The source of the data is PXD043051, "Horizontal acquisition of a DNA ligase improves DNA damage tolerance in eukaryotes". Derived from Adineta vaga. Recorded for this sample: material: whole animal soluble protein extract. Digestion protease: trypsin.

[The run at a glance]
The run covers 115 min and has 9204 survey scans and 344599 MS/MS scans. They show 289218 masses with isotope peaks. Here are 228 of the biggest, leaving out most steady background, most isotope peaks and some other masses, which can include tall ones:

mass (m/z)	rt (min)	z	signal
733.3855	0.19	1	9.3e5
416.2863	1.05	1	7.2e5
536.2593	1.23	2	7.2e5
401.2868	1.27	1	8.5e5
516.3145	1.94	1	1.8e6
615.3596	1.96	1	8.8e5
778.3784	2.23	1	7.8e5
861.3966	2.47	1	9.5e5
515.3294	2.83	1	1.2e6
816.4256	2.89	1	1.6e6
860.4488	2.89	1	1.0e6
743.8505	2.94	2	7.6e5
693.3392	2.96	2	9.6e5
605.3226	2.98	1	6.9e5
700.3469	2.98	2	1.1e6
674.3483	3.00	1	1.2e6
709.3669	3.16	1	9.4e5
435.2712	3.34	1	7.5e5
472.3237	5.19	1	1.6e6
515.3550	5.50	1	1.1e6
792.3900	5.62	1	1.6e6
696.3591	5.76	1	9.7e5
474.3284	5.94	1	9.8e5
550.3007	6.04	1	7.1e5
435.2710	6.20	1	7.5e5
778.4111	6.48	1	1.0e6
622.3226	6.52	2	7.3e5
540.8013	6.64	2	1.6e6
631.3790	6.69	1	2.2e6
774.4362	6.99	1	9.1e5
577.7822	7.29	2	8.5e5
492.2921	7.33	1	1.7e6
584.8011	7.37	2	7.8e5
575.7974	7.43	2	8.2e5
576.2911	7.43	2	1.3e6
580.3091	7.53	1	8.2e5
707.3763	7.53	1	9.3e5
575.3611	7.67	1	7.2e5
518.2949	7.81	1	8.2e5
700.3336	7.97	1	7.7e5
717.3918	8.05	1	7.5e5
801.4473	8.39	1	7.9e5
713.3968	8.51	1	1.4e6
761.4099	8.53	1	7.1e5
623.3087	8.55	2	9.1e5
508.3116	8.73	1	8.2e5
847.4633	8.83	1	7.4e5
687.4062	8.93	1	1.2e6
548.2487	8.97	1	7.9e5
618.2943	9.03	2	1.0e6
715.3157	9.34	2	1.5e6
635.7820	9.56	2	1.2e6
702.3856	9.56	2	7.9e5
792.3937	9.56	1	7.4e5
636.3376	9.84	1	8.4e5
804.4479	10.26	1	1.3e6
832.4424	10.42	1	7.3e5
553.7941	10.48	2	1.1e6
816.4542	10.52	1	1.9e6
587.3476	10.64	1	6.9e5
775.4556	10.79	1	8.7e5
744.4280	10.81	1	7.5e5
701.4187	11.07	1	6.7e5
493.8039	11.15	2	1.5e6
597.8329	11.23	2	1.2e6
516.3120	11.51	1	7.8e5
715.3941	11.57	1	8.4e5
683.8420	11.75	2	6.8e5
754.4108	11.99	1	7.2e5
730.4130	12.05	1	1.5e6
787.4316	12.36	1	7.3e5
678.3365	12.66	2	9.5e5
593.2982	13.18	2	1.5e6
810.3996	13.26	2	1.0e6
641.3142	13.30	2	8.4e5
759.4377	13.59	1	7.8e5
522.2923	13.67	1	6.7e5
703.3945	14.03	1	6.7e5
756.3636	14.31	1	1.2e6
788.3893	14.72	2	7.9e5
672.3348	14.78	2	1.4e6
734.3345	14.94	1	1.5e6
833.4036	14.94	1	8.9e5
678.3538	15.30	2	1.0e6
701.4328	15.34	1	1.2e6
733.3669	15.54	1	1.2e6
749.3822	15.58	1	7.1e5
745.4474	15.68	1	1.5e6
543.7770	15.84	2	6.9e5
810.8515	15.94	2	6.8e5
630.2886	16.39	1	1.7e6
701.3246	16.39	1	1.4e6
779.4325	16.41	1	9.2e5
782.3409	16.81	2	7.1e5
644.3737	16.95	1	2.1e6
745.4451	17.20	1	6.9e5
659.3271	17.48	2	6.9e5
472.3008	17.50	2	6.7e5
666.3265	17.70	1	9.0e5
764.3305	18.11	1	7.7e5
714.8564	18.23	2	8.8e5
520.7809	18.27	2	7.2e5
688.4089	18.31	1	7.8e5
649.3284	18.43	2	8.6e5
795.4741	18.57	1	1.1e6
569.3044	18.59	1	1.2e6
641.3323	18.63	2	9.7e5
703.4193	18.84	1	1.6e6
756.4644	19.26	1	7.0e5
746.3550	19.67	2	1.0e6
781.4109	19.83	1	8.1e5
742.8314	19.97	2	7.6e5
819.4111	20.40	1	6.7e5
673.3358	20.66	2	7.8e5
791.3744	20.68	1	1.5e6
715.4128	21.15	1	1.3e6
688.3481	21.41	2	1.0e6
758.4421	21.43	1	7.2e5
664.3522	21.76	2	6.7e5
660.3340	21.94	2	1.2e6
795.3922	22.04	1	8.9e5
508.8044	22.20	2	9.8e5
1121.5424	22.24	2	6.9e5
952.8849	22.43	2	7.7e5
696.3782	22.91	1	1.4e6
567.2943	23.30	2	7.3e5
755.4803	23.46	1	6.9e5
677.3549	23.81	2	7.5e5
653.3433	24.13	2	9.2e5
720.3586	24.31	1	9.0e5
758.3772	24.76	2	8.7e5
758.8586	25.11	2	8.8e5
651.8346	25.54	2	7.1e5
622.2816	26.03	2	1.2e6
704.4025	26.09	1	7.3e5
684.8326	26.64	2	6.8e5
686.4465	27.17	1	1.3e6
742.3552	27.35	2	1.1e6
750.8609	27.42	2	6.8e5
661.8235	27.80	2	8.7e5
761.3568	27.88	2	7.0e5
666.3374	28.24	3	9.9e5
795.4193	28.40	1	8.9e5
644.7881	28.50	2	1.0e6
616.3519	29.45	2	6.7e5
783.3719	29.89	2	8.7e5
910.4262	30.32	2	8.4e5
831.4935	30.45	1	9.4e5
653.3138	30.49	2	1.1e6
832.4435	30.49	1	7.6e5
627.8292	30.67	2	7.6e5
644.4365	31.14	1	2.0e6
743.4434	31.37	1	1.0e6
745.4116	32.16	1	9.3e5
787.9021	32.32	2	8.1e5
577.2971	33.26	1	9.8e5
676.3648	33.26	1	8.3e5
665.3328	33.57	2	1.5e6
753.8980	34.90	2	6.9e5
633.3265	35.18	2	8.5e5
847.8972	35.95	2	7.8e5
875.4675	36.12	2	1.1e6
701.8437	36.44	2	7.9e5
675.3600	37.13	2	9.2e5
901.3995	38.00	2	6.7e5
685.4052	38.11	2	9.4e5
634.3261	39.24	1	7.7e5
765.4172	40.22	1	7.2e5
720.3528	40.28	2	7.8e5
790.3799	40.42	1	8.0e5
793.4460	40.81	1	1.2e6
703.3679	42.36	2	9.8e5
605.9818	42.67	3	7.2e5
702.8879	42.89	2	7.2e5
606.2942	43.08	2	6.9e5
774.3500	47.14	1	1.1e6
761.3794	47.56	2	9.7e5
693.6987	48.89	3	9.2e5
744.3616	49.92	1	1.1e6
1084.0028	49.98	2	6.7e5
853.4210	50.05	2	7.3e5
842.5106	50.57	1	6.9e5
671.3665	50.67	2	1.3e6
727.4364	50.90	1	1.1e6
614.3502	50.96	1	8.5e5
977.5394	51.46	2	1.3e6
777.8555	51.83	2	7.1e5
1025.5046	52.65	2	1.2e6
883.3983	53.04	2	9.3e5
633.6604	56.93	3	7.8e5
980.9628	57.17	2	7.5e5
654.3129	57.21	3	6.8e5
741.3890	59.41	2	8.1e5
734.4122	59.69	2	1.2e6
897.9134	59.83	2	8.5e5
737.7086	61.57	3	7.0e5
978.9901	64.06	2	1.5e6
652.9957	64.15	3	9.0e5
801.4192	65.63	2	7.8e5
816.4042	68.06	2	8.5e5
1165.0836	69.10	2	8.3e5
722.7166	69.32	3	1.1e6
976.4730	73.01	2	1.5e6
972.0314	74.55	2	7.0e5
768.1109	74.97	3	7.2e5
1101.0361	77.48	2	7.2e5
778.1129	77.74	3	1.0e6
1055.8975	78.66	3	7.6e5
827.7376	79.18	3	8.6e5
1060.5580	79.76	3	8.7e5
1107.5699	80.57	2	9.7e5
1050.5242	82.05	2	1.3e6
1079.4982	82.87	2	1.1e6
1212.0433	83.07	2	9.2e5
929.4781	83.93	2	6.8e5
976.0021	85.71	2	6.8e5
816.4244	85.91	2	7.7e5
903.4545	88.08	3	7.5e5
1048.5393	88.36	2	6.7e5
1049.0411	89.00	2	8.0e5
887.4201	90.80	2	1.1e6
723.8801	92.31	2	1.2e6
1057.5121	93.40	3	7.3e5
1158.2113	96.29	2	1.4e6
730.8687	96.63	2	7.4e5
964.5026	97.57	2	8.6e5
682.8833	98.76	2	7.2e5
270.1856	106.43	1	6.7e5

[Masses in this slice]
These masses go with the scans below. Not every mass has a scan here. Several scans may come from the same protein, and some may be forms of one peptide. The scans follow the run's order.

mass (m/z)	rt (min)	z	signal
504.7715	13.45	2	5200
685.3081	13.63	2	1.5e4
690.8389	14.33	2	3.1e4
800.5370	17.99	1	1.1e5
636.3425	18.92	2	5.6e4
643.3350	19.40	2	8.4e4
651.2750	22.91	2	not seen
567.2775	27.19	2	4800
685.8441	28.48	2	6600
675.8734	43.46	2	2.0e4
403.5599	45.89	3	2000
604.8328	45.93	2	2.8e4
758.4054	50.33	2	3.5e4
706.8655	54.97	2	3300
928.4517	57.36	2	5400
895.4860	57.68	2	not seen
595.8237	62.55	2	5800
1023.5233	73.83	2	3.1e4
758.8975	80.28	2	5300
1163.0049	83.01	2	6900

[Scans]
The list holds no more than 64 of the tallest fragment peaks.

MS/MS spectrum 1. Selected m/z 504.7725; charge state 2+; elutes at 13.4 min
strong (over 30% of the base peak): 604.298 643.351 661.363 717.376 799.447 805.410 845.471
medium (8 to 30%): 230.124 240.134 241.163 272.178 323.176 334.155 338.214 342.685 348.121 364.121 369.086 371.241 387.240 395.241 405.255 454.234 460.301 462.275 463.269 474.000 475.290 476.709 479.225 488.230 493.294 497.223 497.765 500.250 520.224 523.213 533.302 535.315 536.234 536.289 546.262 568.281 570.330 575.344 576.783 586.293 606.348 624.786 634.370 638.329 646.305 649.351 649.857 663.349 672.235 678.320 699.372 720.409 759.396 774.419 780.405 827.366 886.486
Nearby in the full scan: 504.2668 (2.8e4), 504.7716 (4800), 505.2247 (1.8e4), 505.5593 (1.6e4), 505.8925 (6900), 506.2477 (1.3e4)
Ions assigned: 604.298 -> y5 | 717.376 -> y6 | 845.471 -> y7 | 405.255 -> b3 | 586.293 -> y5-H2O | 699.372 -> y6-H2O | 387.240 -> b3-H2O
First choice: YKLNVDEK (confidence 85%); something unlisted (confidence 15%)
Protein: Uncharacterized protein (EDS130_LOCUS3845, A0A813RJS6, Adineta ricciae)

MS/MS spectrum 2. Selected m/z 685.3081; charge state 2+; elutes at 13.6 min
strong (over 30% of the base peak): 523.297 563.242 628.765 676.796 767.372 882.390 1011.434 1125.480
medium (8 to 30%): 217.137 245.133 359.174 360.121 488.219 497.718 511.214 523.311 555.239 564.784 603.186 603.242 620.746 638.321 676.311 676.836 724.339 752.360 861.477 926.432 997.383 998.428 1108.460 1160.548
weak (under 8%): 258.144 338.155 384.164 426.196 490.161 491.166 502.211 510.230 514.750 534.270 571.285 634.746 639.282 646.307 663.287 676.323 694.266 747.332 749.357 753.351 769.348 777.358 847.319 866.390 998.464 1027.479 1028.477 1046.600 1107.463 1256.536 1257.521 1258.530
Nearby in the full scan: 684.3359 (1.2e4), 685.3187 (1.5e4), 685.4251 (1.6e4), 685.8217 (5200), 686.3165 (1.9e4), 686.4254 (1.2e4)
Ions assigned: 523.297 -> y4 | 638.321 -> y5 | 767.372 -> y6 | 882.390 -> y7 | 1011.434 -> y8 | 1125.480 -> y9 | 563.242 -> y9²⁺ | 1256.536 -> y10 | 628.765 -> y10²⁺ | 245.133 -> b2 | 359.174 -> b3 | 488.219 -> b4 | 603.242 -> b5 | 847.319 -> b7 | 749.357 -> y6-H2O | 497.718 -> y8-NH3²⁺ | 1107.463 -> y9-H2O | 1108.460 -> y9-NH3 | 217.137 -> a2 | 676.311 -> prec-H2O²⁺ | 676.796 -> prec-NH3²⁺ | 490.161 -> internal MNED
First choice: LMNEDEDGYRK (confidence 99%)
Protein: Uncharacterized protein (EDS130_LOCUS3845, A0A813RJS6, Adineta ricciae)

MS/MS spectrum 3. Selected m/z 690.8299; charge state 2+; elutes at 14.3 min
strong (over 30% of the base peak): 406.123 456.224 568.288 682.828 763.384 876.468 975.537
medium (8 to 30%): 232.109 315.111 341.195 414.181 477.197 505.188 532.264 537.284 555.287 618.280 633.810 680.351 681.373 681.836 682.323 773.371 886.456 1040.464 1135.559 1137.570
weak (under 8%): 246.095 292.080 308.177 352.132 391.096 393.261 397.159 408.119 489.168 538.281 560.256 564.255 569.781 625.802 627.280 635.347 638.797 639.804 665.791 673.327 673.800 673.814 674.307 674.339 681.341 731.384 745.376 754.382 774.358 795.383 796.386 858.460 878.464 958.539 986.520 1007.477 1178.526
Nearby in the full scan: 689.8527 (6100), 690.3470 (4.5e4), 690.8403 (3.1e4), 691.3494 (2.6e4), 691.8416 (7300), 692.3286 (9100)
Ions assigned: 341.195 -> y3 | 456.224 -> y4 | 555.287 -> y5 | 763.384 -> y7 | 876.468 -> y8 | 975.537 -> y9 | 1135.559 -> y10 | 568.288 -> y10²⁺ | 633.810 -> y11²⁺ | 246.095 -> b2 | 406.123 -> b3 | 505.188 -> b4 | 618.280 -> b5 | 1040.464 -> b9 | 537.284 -> y5-H2O | 674.339 -> y6-H2O | 745.376 -> y7-H2O | 858.460 -> y8-H2O | 477.197 -> a4 | 681.836 -> prec-H2O²⁺ | 682.323 -> prec-NH3²⁺ | 292.080 -> internal MC[Carbamidomethyl] | 682.828 -> prec-NH3²⁺+i
First choice: NMC[Carbamidomethyl]VIAHVDHGK (confidence 99%)
Protein: Tr-type G domain-containing protein (OKA104_LOCUS18310, A0A819B9A4, Adineta steineri)

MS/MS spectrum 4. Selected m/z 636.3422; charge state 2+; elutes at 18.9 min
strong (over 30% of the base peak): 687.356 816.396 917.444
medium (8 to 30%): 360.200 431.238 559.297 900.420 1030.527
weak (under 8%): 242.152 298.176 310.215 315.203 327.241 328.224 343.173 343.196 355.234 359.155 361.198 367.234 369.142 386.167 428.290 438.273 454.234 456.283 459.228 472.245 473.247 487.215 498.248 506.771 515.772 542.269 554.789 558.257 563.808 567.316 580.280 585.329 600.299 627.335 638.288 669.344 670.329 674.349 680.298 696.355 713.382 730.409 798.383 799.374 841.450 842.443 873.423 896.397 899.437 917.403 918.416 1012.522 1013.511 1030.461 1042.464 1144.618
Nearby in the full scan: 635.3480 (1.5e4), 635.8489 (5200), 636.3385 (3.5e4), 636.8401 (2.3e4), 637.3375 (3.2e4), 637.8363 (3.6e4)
Ions assigned: 360.200 -> y3 | 431.238 -> y4 | 559.297 -> y5 | 687.356 -> y6 | 816.396 -> y7 | 917.444 -> y8 | 459.228 -> y8²⁺ | 1030.527 -> y9 | 515.772 -> y9²⁺ | 242.152 -> b3 | 355.234 -> b4 | 456.283 -> b5 | 585.329 -> b6 | 713.382 -> b7 | 841.450 -> b8 | 343.173 -> y3-NH3 | 542.269 -> y5-NH3 | 670.329 -> y6-NH3 | 798.383 -> y7-H2O | 799.374 -> y7-NH3 | 899.437 -> y8-H2O | 900.420 -> y8-NH3 | 1012.522 -> y9-H2O | 1013.511 -> y9-NH3 | 506.771 -> y9-H2O²⁺ | 438.273 -> b5-H2O | 567.316 -> b6-H2O | 696.355 -> b7-NH3 | 327.241 -> a4 | 428.290 -> a5 | 627.335 -> prec-H2O²⁺ | 310.215 -> internal IIT-H2O | 328.224 -> internal IIT | 359.155 -> internal TEQ | 386.167 -> internal EQQ | 472.245 -> internal ITEQ | 487.215 -> internal TEQQ
First choice: AGIITEQQAGQR (confidence 99%)
Protein: Tr-type G domain-containing protein (OKA104_LOCUS18310, A0A819B9A4, Adineta steineri)

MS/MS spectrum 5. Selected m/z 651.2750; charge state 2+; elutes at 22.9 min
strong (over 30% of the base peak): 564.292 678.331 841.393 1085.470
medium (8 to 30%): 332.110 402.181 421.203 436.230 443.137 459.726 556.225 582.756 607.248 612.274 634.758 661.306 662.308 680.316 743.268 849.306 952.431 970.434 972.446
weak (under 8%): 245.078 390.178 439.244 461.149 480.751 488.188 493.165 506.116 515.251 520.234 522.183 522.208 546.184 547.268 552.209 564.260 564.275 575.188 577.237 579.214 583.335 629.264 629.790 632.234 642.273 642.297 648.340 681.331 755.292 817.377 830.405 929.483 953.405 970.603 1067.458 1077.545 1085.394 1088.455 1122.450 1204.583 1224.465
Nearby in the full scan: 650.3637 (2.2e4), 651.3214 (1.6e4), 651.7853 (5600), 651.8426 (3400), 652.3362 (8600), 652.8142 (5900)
Ions assigned: 436.230 -> y3 | 564.292 -> y4 | 678.331 -> y5 | 841.393 -> y6 | 421.203 -> y6²⁺ | 970.434 -> y7 | 1085.470 -> y8 | 332.110 -> b3 | 461.149 -> b4 | 547.268 -> y4-NH3 | 661.306 -> y5-NH3 | 952.431 -> y7-H2O | 953.405 -> y7-NH3 | 1067.458 -> y8-H2O | 443.137 -> b4-H2O | 849.306 -> b7-NH3 | 642.273 -> prec-H2O²⁺ | 245.078 -> internal ED | 390.178 -> internal NQF | 522.183 -> internal DEYN
First choice: SEDEYNQFNR (confidence 99%)
Protein: Uncharacterized protein (EDS130_LOCUS3845, A0A813RJS6, Adineta ricciae)

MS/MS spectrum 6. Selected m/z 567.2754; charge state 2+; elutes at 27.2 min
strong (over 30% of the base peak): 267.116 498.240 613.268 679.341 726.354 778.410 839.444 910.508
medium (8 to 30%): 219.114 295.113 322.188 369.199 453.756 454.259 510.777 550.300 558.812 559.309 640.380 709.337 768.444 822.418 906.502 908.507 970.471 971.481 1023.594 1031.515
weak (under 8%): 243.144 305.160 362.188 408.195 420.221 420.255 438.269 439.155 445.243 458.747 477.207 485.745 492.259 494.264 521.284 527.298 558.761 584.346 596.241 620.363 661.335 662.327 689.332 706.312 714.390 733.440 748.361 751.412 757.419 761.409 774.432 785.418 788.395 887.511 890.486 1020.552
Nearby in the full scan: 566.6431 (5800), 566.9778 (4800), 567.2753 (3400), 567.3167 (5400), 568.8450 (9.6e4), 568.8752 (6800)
Ions assigned: 369.199 -> y3 | 498.240 -> y4 | 613.268 -> y5 | 726.354 -> y6 | 839.444 -> y7 | 420.221 -> y7²⁺ | 970.471 -> y8 | 485.745 -> y8²⁺ | 295.113 -> b2 | 408.195 -> b3 | 521.284 -> b4 | 596.241 -> y5-NH3 | 709.337 -> y6-NH3 | 822.418 -> y7-NH3 | 267.116 -> a2 | 558.761 -> prec-NH3²⁺ | 439.155 -> internal DEGH
First choice: YMIIDEGHR (confidence 99%)
Protein: Uncharacterized protein (EDS130_LOCUS3845, A0A813RJS6, Adineta ricciae)

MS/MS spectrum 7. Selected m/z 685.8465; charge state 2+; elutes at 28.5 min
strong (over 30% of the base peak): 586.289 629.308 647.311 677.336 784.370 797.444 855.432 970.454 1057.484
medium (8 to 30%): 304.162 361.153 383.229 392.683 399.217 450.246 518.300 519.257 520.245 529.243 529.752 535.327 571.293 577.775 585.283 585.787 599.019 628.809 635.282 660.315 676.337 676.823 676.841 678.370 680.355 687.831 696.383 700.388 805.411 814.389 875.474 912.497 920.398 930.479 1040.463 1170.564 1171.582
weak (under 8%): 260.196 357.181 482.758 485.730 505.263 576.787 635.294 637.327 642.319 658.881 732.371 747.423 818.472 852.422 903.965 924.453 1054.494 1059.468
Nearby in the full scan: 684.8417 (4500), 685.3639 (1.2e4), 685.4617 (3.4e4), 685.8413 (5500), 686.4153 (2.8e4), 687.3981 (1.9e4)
Ions assigned: 304.162 -> y2 | 519.257 -> y4 | 647.311 -> y5 | 784.370 -> y6 | 392.683 -> y6²⁺ | 970.454 -> y7 | 485.730 -> y7²⁺ | 1057.484 -> y8 | 529.243 -> y8²⁺ | 1170.564 -> y9 | 585.787 -> y9²⁺ | 642.319 -> y10²⁺ | 852.422 -> b7 | 629.308 -> y5-H2O | 1040.463 -> y8-NH3 | 520.245 -> y8-H2O²⁺ | 576.787 -> y9-H2O²⁺ | 383.229 -> b4-H2O | 676.841 -> prec-H2O²⁺ | 677.336 -> prec-NH3²⁺
First choice: SILSWHQNTER (confidence 99%)
Protein: a variant or close relative of Uncharacterized protein (EDS130_LOCUS3845, A0A813RJS6, Adineta ricciae)

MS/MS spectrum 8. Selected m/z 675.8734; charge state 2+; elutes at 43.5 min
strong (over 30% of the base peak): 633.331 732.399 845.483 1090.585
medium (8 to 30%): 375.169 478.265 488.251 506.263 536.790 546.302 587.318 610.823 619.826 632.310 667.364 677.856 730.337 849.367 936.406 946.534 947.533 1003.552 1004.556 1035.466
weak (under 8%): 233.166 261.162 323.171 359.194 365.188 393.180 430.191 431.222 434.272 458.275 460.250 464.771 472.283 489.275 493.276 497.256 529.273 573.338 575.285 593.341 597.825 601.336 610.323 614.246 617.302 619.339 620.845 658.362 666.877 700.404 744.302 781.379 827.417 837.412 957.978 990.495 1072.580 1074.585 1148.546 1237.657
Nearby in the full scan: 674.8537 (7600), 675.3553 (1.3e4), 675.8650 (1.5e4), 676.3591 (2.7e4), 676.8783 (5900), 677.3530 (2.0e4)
Ions assigned: 489.275 -> y4 | 546.302 -> y5 | 633.331 -> y6 | 732.399 -> y7 | 845.483 -> y8 | 946.534 -> y9 | 1003.552 -> y10 | 1090.585 -> y11 | 1237.657 -> y12 | 261.162 -> b2 | 506.263 -> b5 | 619.339 -> b6 | 529.273 -> y5-NH3 | 464.771 -> y9-H2O²⁺ | 493.276 -> y10-H2O²⁺ | 1072.580 -> y11-H2O | 536.790 -> y11-H2O²⁺ | 610.323 -> y12-H2O²⁺ | 610.823 -> y12-NH3²⁺ | 488.251 -> b5-H2O | 601.336 -> b6-H2O | 700.404 -> b7-H2O | 233.166 -> a2 | 478.265 -> a5 | 666.877 -> prec-H2O²⁺ | 667.364 -> prec-NH3²⁺ | 359.194 -> internal SGTI | 947.533 -> y9+i | 1004.556 -> y10+i
First choice: IFSGTIVSGTNVR (confidence 99%)
Protein: Tr-type G domain-containing protein (OKA104_LOCUS18310, A0A819B9A4, Adineta steineri)

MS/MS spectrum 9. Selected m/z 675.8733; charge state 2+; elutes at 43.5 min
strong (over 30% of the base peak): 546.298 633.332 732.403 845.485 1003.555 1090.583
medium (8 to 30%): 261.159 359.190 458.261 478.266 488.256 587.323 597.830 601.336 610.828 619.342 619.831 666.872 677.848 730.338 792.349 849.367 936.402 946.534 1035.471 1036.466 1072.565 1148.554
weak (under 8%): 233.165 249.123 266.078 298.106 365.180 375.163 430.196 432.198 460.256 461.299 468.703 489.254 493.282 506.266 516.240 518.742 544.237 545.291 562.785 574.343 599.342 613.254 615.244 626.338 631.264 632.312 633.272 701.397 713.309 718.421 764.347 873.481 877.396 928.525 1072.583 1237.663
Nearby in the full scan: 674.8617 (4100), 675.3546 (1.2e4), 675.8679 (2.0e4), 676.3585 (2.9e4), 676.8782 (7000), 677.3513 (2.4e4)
Same precursor as scan 8 and at about the same time. The peaks in common include scan 8's y5, y6, y7, y8, y9, y10, y11 and y12.
Ions assigned: 546.298 -> y5 | 633.332 -> y6 | 732.403 -> y7 | 845.485 -> y8 | 946.534 -> y9 | 1003.555 -> y10 | 1090.583 -> y11 | 1237.663 -> y12 | 261.159 -> b2 | 506.266 -> b5 | 619.342 -> b6 | 718.421 -> b7 | 928.525 -> y9-H2O | 493.282 -> y10-H2O²⁺ | 1072.583 -> y11-H2O | 610.828 -> y12-NH3²⁺ | 488.256 -> b5-H2O | 601.336 -> b6-H2O | 233.165 -> a2 | 478.266 -> a5 | 666.872 -> prec-H2O²⁺
First choice: IFSGTIVSGTNVR (confidence 99%)
Protein: Tr-type G domain-containing protein (OKA104_LOCUS18310, A0A819B9A4, Adineta steineri)

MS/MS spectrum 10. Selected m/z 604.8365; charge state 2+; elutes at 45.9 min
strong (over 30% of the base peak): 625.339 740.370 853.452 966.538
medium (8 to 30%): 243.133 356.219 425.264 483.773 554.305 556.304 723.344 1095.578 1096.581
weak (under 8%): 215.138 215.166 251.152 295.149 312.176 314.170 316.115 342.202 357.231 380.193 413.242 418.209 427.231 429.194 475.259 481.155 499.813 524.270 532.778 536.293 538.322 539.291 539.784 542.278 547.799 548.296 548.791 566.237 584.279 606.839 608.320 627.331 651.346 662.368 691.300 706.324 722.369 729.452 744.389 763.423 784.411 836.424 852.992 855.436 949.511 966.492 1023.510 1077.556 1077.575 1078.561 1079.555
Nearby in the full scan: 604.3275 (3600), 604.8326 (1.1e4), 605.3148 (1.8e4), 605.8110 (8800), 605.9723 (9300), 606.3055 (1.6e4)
Ions assigned: 312.176 -> y2 | 425.264 -> y3 | 554.305 -> y4 | 625.339 -> y5 | 740.370 -> y6 | 853.452 -> y7 | 427.231 -> y7²⁺ | 966.538 -> y8 | 483.773 -> y8²⁺ | 1095.578 -> y9 | 548.296 -> y9²⁺ | 243.133 -> b2 | 356.219 -> b3 | 784.411 -> b7 | 295.149 -> y2-NH3 | 536.293 -> y4-H2O | 608.320 -> y5-NH3 | 723.344 -> y6-NH3 | 836.424 -> y7-NH3 | 949.511 -> y8-NH3 | 475.259 -> y8-NH3²⁺ | 1077.575 -> y9-H2O | 1078.561 -> y9-NH3 | 539.291 -> y9-H2O²⁺ | 539.784 -> y9-NH3²⁺ | 215.138 -> a2 | 251.152 -> internal IH | 314.170 -> internal AEI | 316.115 -> internal DAE | 342.202 -> internal LLD | 380.193 -> internal EIH | 413.242 -> internal LLDA | 1096.581 -> y9+i
First choice: IELLDAEIHR (confidence 99%)
Protein: Tr-type G domain-containing protein (OKA104_LOCUS18310, A0A819B9A4, Adineta steineri)

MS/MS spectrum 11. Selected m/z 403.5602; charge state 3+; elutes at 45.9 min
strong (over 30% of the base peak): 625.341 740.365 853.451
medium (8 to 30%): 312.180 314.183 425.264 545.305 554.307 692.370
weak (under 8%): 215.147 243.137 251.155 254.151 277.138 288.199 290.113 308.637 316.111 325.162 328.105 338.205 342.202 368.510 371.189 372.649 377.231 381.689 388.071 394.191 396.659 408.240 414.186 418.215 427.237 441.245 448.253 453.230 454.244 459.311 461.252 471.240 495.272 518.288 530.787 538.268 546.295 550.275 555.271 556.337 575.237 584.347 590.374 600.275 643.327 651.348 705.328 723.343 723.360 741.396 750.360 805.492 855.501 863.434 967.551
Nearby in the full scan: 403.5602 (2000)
Same neutral mass as scan 10, at another charge and at about the same time. Shared peaks include that scan's b2, y2, y3, y4, y5, y6, y7 and y7²⁺.
Ions assigned: 312.180 -> y2 | 425.264 -> y3 | 554.307 -> y4 | 625.341 -> y5 | 740.365 -> y6 | 853.451 -> y7 | 427.237 -> y7²⁺ | 243.137 -> b2 | 408.240 -> y3-NH3 | 723.343 -> y6-NH3 | 338.205 -> b3-H2O | 342.202 -> internal LLD
First choice: IELLDAEIHR (confidence 99%)
Protein: Tr-type G domain-containing protein (OKA104_LOCUS18310, A0A819B9A4, Adineta steineri)

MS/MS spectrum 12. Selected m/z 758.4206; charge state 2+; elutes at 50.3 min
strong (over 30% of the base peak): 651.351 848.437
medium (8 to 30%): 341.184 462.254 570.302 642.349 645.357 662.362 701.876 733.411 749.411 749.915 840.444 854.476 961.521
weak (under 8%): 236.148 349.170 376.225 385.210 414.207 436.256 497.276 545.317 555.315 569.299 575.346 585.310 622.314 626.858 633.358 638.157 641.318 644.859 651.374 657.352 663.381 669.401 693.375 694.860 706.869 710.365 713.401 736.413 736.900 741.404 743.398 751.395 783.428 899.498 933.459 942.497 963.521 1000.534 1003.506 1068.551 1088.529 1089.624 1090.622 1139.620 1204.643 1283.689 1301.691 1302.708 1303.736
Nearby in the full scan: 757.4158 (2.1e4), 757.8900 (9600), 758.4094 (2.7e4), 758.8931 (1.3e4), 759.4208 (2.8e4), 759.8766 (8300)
Ions assigned: 349.170 -> y3 | 462.254 -> y4 | 662.362 -> y6 | 733.411 -> y7 | 848.437 -> y8 | 961.521 -> y9 | 1089.624 -> y10 | 545.317 -> y10²⁺ | 645.357 -> y12²⁺ | 701.876 -> y13²⁺ | 555.315 -> b5 | 783.428 -> b7 | 854.476 -> b8 | 693.375 -> y13-NH3²⁺ | 651.374 -> b6-NH3 | 749.411 -> prec-H2O²⁺ | 749.915 -> prec-NH3²⁺ | 1090.622 -> y10+i
First choice: LP[Oxidation]AEKLDATVLDSK (confidence 75%); something unlisted (confidence 25%)
Protein: Tr-type G domain-containing protein (OKA104_LOCUS18310, A0A819B9A4, Adineta steineri), if the peptide is right

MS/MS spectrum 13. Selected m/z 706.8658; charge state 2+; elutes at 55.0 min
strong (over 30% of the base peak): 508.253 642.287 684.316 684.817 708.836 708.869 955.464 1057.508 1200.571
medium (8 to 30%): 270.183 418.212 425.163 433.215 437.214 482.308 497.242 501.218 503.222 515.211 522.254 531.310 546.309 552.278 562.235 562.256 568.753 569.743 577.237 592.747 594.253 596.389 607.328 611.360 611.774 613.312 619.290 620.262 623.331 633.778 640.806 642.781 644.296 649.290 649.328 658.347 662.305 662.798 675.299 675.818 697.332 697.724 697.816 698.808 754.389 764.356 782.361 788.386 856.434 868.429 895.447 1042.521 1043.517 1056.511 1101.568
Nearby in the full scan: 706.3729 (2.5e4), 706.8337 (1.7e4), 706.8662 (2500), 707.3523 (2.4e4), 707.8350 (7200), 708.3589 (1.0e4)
Ions assigned: nothing assigned
First choice: unidentified

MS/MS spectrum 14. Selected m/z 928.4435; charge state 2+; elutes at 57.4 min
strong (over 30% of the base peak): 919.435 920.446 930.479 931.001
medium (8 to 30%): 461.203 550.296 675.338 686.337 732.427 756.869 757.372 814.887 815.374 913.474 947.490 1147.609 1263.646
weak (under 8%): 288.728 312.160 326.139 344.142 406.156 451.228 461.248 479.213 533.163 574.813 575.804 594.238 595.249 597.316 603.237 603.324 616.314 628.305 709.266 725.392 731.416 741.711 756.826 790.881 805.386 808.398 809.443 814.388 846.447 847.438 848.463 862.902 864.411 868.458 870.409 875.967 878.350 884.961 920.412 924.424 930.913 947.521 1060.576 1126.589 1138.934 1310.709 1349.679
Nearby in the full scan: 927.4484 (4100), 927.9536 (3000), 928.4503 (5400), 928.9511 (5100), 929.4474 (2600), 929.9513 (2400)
Ions assigned: 603.324 -> y4 | 731.416 -> y5 | 846.447 -> y6 | 947.490 -> y7 | 1060.576 -> y8 | 1147.609 -> y9 | 1349.679 -> y11 | 675.338 -> y11²⁺ | 756.869 -> y12²⁺ | 814.388 -> y13²⁺ | 344.142 -> b3 | 594.238 -> b5 | 709.266 -> b6 | 805.386 -> y13-H2O²⁺ | 326.139 -> b3-H2O | 919.435 -> prec-H2O²⁺ | 757.372 -> y12²⁺+i | 814.887 -> y13²⁺+i
First choice: EVDYSDSLTDKEWLR (confidence 99%)
Protein: Uncharacterized protein (EDS130_LOCUS3845, A0A813RJS6, Adineta ricciae)

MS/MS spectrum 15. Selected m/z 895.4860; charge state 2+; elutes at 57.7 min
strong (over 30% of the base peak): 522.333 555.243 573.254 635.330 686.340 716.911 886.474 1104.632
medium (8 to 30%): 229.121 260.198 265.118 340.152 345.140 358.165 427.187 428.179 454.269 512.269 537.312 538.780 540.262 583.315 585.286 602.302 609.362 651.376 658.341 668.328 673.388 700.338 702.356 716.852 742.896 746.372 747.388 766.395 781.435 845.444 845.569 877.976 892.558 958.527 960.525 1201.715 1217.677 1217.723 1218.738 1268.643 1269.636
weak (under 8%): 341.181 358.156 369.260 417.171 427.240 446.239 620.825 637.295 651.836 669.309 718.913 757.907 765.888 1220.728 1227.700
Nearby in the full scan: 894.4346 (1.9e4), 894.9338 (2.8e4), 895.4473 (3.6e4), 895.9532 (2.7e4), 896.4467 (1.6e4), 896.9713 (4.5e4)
Ions assigned: 260.198 -> y2 | 522.333 -> y4 | 651.376 -> y5 | 892.558 -> y7 | 1104.632 -> y9 | 1217.723 -> y10 | 609.362 -> y10²⁺ | 673.388 -> y11²⁺ | 716.911 -> y12²⁺ | 781.435 -> y13²⁺ | 229.121 -> b2 | 358.165 -> b3 | 573.254 -> b5 | 686.340 -> b6 | 1268.643 -> b11 | 765.888 -> b13²⁺ | 340.152 -> b3-H2O | 427.187 -> b4-H2O | 555.243 -> b5-H2O | 668.328 -> b6-H2O | 669.309 -> b6-NH3 | 658.341 -> a6 | 886.474 -> prec-H2O²⁺ | 341.181 -> internal PDK | 345.140 -> internal ESQ | 454.269 -> internal LPDK | 583.315 -> internal PDKIE | 746.372 -> internal PDKIEY | 1269.636 -> b11+i
First choice: EVESQLPDKIEYVIK (confidence 99%)
Protein: Uncharacterized protein (EDS130_LOCUS3845, A0A813RJS6, Adineta ricciae)

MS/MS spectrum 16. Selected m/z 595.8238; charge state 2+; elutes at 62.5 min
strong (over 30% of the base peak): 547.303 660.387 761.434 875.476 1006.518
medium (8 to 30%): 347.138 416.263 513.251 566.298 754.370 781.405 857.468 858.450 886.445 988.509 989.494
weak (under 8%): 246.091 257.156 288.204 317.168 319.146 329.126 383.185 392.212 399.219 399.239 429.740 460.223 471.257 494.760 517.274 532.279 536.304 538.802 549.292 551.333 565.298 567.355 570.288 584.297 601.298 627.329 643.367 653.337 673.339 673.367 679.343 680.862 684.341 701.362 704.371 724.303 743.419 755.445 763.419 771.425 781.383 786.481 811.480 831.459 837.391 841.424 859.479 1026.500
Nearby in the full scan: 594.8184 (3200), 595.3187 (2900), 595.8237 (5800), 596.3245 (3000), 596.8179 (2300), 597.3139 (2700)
Ions assigned: 288.204 -> y2 | 416.263 -> y3 | 547.303 -> y4 | 660.387 -> y5 | 761.434 -> y6 | 875.476 -> y7 | 1006.518 -> y8 | 399.239 -> y3-NH3 | 743.419 -> y6-H2O | 857.468 -> y7-H2O | 858.450 -> y7-NH3 | 988.509 -> y8-H2O | 989.494 -> y8-NH3 | 494.760 -> y8-H2O²⁺ | 513.251 -> b5-H2O | 246.091 -> internal MN | 329.126 -> internal MNT-H2O | 347.138 -> internal MNT | 460.223 -> internal LMNT
First choice: ALMNTIMQLR (confidence 99%)
Protein: Uncharacterized protein (EDS130_LOCUS3845, A0A813RJS6, Adineta ricciae)

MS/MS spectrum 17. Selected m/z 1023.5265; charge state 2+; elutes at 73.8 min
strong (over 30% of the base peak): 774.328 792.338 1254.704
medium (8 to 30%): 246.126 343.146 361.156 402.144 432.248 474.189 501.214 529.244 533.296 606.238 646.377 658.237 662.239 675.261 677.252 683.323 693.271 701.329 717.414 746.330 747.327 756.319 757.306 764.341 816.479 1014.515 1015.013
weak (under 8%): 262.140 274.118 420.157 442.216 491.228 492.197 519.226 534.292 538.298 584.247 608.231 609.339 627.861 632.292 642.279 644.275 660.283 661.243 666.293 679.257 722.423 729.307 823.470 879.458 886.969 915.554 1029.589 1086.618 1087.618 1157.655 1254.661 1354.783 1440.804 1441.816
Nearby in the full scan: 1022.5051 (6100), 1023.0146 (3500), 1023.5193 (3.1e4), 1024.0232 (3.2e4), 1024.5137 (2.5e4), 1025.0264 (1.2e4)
Ions assigned: 262.140 -> y2 | 432.248 -> y4 | 533.296 -> y5 | 646.377 -> y6 | 717.414 -> y7 | 816.479 -> y8 | 915.554 -> y9 | 1029.589 -> y10 | 1086.618 -> y11 | 1157.655 -> y12 | 1254.704 -> y13 | 627.861 -> y13²⁺ | 1440.804 -> y15 | 492.197 -> b4 | 606.238 -> b5 | 693.271 -> b6 | 792.338 -> b7 | 474.189 -> b4-H2O | 675.261 -> b6-H2O | 774.328 -> b7-H2O | 764.341 -> a7 | 1014.515 -> prec-H2O²⁺ | 1015.013 -> prec-NH3²⁺ | 538.298 -> internal PAGNVV | 1087.618 -> y11+i
First choice: CIQM[Oxidation]NSVPAGNVVALTGIDK (confidence 99%)
Protein: Tr-type G domain-containing protein (OKA104_LOCUS18310, A0A819B9A4, Adineta steineri)

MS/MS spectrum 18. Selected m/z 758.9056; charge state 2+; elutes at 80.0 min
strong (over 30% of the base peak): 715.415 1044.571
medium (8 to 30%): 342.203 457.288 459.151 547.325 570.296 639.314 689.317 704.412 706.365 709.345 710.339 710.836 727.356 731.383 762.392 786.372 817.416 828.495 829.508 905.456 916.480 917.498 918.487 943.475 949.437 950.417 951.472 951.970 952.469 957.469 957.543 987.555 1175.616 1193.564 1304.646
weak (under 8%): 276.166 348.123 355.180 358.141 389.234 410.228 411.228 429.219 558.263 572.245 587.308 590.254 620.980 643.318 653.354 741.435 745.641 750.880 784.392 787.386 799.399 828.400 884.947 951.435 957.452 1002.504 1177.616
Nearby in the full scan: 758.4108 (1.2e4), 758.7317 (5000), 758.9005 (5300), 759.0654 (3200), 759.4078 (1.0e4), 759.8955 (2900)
Ions assigned: 547.325 -> y4 | 715.415 -> y6 | 828.495 -> y7 | 957.543 -> y8 | 1044.571 -> y9 | 1175.616 -> y10 | 1304.646 -> y11 | 342.203 -> b3 | 689.317 -> b6 | 784.392 -> b7-H2O | 348.123 -> internal EMS | 355.180 -> internal PAW
First choice: LVEMSELPAWLTK (confidence 99%)
Protein: Uncharacterized protein (EDS130_LOCUS3845, A0A813RJS6, Adineta ricciae)

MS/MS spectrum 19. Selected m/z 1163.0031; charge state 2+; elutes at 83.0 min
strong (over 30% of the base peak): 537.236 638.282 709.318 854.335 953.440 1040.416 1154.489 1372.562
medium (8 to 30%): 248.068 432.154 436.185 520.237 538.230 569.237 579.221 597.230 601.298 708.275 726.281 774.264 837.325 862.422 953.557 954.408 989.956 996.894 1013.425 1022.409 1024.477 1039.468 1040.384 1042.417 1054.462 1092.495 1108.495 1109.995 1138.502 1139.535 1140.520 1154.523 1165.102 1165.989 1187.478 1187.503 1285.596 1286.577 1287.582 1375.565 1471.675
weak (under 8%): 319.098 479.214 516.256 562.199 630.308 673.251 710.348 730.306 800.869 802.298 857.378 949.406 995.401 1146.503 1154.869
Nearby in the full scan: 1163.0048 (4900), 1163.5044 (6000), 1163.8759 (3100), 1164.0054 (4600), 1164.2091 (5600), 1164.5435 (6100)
Ions assigned: 436.185 -> y3 | 537.236 -> y4 | 638.282 -> y5 | 709.318 -> y6 | 953.440 -> y8 | 1024.477 -> y9 | 1285.596 -> y11 | 1471.675 -> y12 | 1039.468 -> y17²⁺ | 248.068 -> b2 | 597.230 -> b5 | 726.281 -> b6 | 854.335 -> b7 | 1040.416 -> b8 | 1187.478 -> b9 | 1372.562 -> b11 | 432.154 -> b4-H2O | 579.221 -> b5-H2O | 708.275 -> b6-H2O | 1022.409 -> b8-H2O | 569.237 -> a5 | 1154.489 -> prec-NH3²⁺ | 479.214 -> internal TTFE
First choice: SC[Carbamidomethyl]TTFEQWFNAPFATTC[Carbamidomethyl]EK (confidence 99%)
Protein: Uncharacterized protein (EDS130_LOCUS3845, A0A813RJS6, Adineta ricciae)

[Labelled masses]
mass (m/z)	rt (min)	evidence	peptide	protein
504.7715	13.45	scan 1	YKLNVDEK	Uncharacterized protein (A0A813RJS6)
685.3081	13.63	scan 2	LMNEDEDGYRK	Uncharacterized protein (A0A813RJS6)
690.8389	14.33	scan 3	NMC[Carbamidomethyl]VIAHVDHGK	Tr-type G domain-containing protein (A0A819B9A4)
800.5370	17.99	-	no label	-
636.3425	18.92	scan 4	AGIITEQQAGQR	Tr-type G domain-containing protein (A0A819B9A4)
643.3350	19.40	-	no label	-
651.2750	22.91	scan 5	SEDEYNQFNR	Uncharacterized protein (A0A813RJS6)
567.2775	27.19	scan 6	YMIIDEGHR	Uncharacterized protein (A0A813RJS6)
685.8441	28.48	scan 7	SILSWHQNTER	a variant or close relative of Uncharacterized protein (A0A813RJS6)
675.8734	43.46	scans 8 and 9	IFSGTIVSGTNVR	Tr-type G domain-containing protein (A0A819B9A4)
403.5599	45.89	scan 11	IELLDAEIHR	Tr-type G domain-containing protein (A0A819B9A4)
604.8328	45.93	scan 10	IELLDAEIHR	Tr-type G domain-containing protein (A0A819B9A4)
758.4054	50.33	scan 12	LP[Oxidation]AEKLDATVLDSK (uncertain)	Tr-type G domain-containing protein (A0A819B9A4), if the peptide is right
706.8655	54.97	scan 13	no label	-
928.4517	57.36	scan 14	EVDYSDSLTDKEWLR	Uncharacterized protein (A0A813RJS6)
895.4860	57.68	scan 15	EVESQLPDKIEYVIK	Uncharacterized protein (A0A813RJS6)
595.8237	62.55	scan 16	ALMNTIMQLR	Uncharacterized protein (A0A813RJS6)
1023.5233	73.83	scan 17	CIQM[Oxidation]NSVPAGNVVALTGIDK	Tr-type G domain-containing protein (A0A819B9A4)
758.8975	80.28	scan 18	LVEMSELPAWLTK	Uncharacterized protein (A0A813RJS6)
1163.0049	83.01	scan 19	SC[Carbamidomethyl]TTFEQWFNAPFATTC[Carbamidomethyl]EK	Uncharacterized protein (A0A813RJS6)

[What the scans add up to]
- Scans 1, 2, 5, 6, 7, 14, 15, 16, 18 and 19: 10 peptides of Uncharacterized protein (EDS130_LOCUS3845, A0A813RJS6, Adineta ricciae) or of its close relatives.
- Scans 3, 4, 8, 9, 10, 11 and 17: 5 peptides of Tr-type G domain-containing protein (OKA104_LOCUS18310, A0A819B9A4, Adineta steineri). These scans cover residues 21-32, 43-54, 404-416, 446-465 and 689-698 of its 845 residues. Scan 12 may belong here too.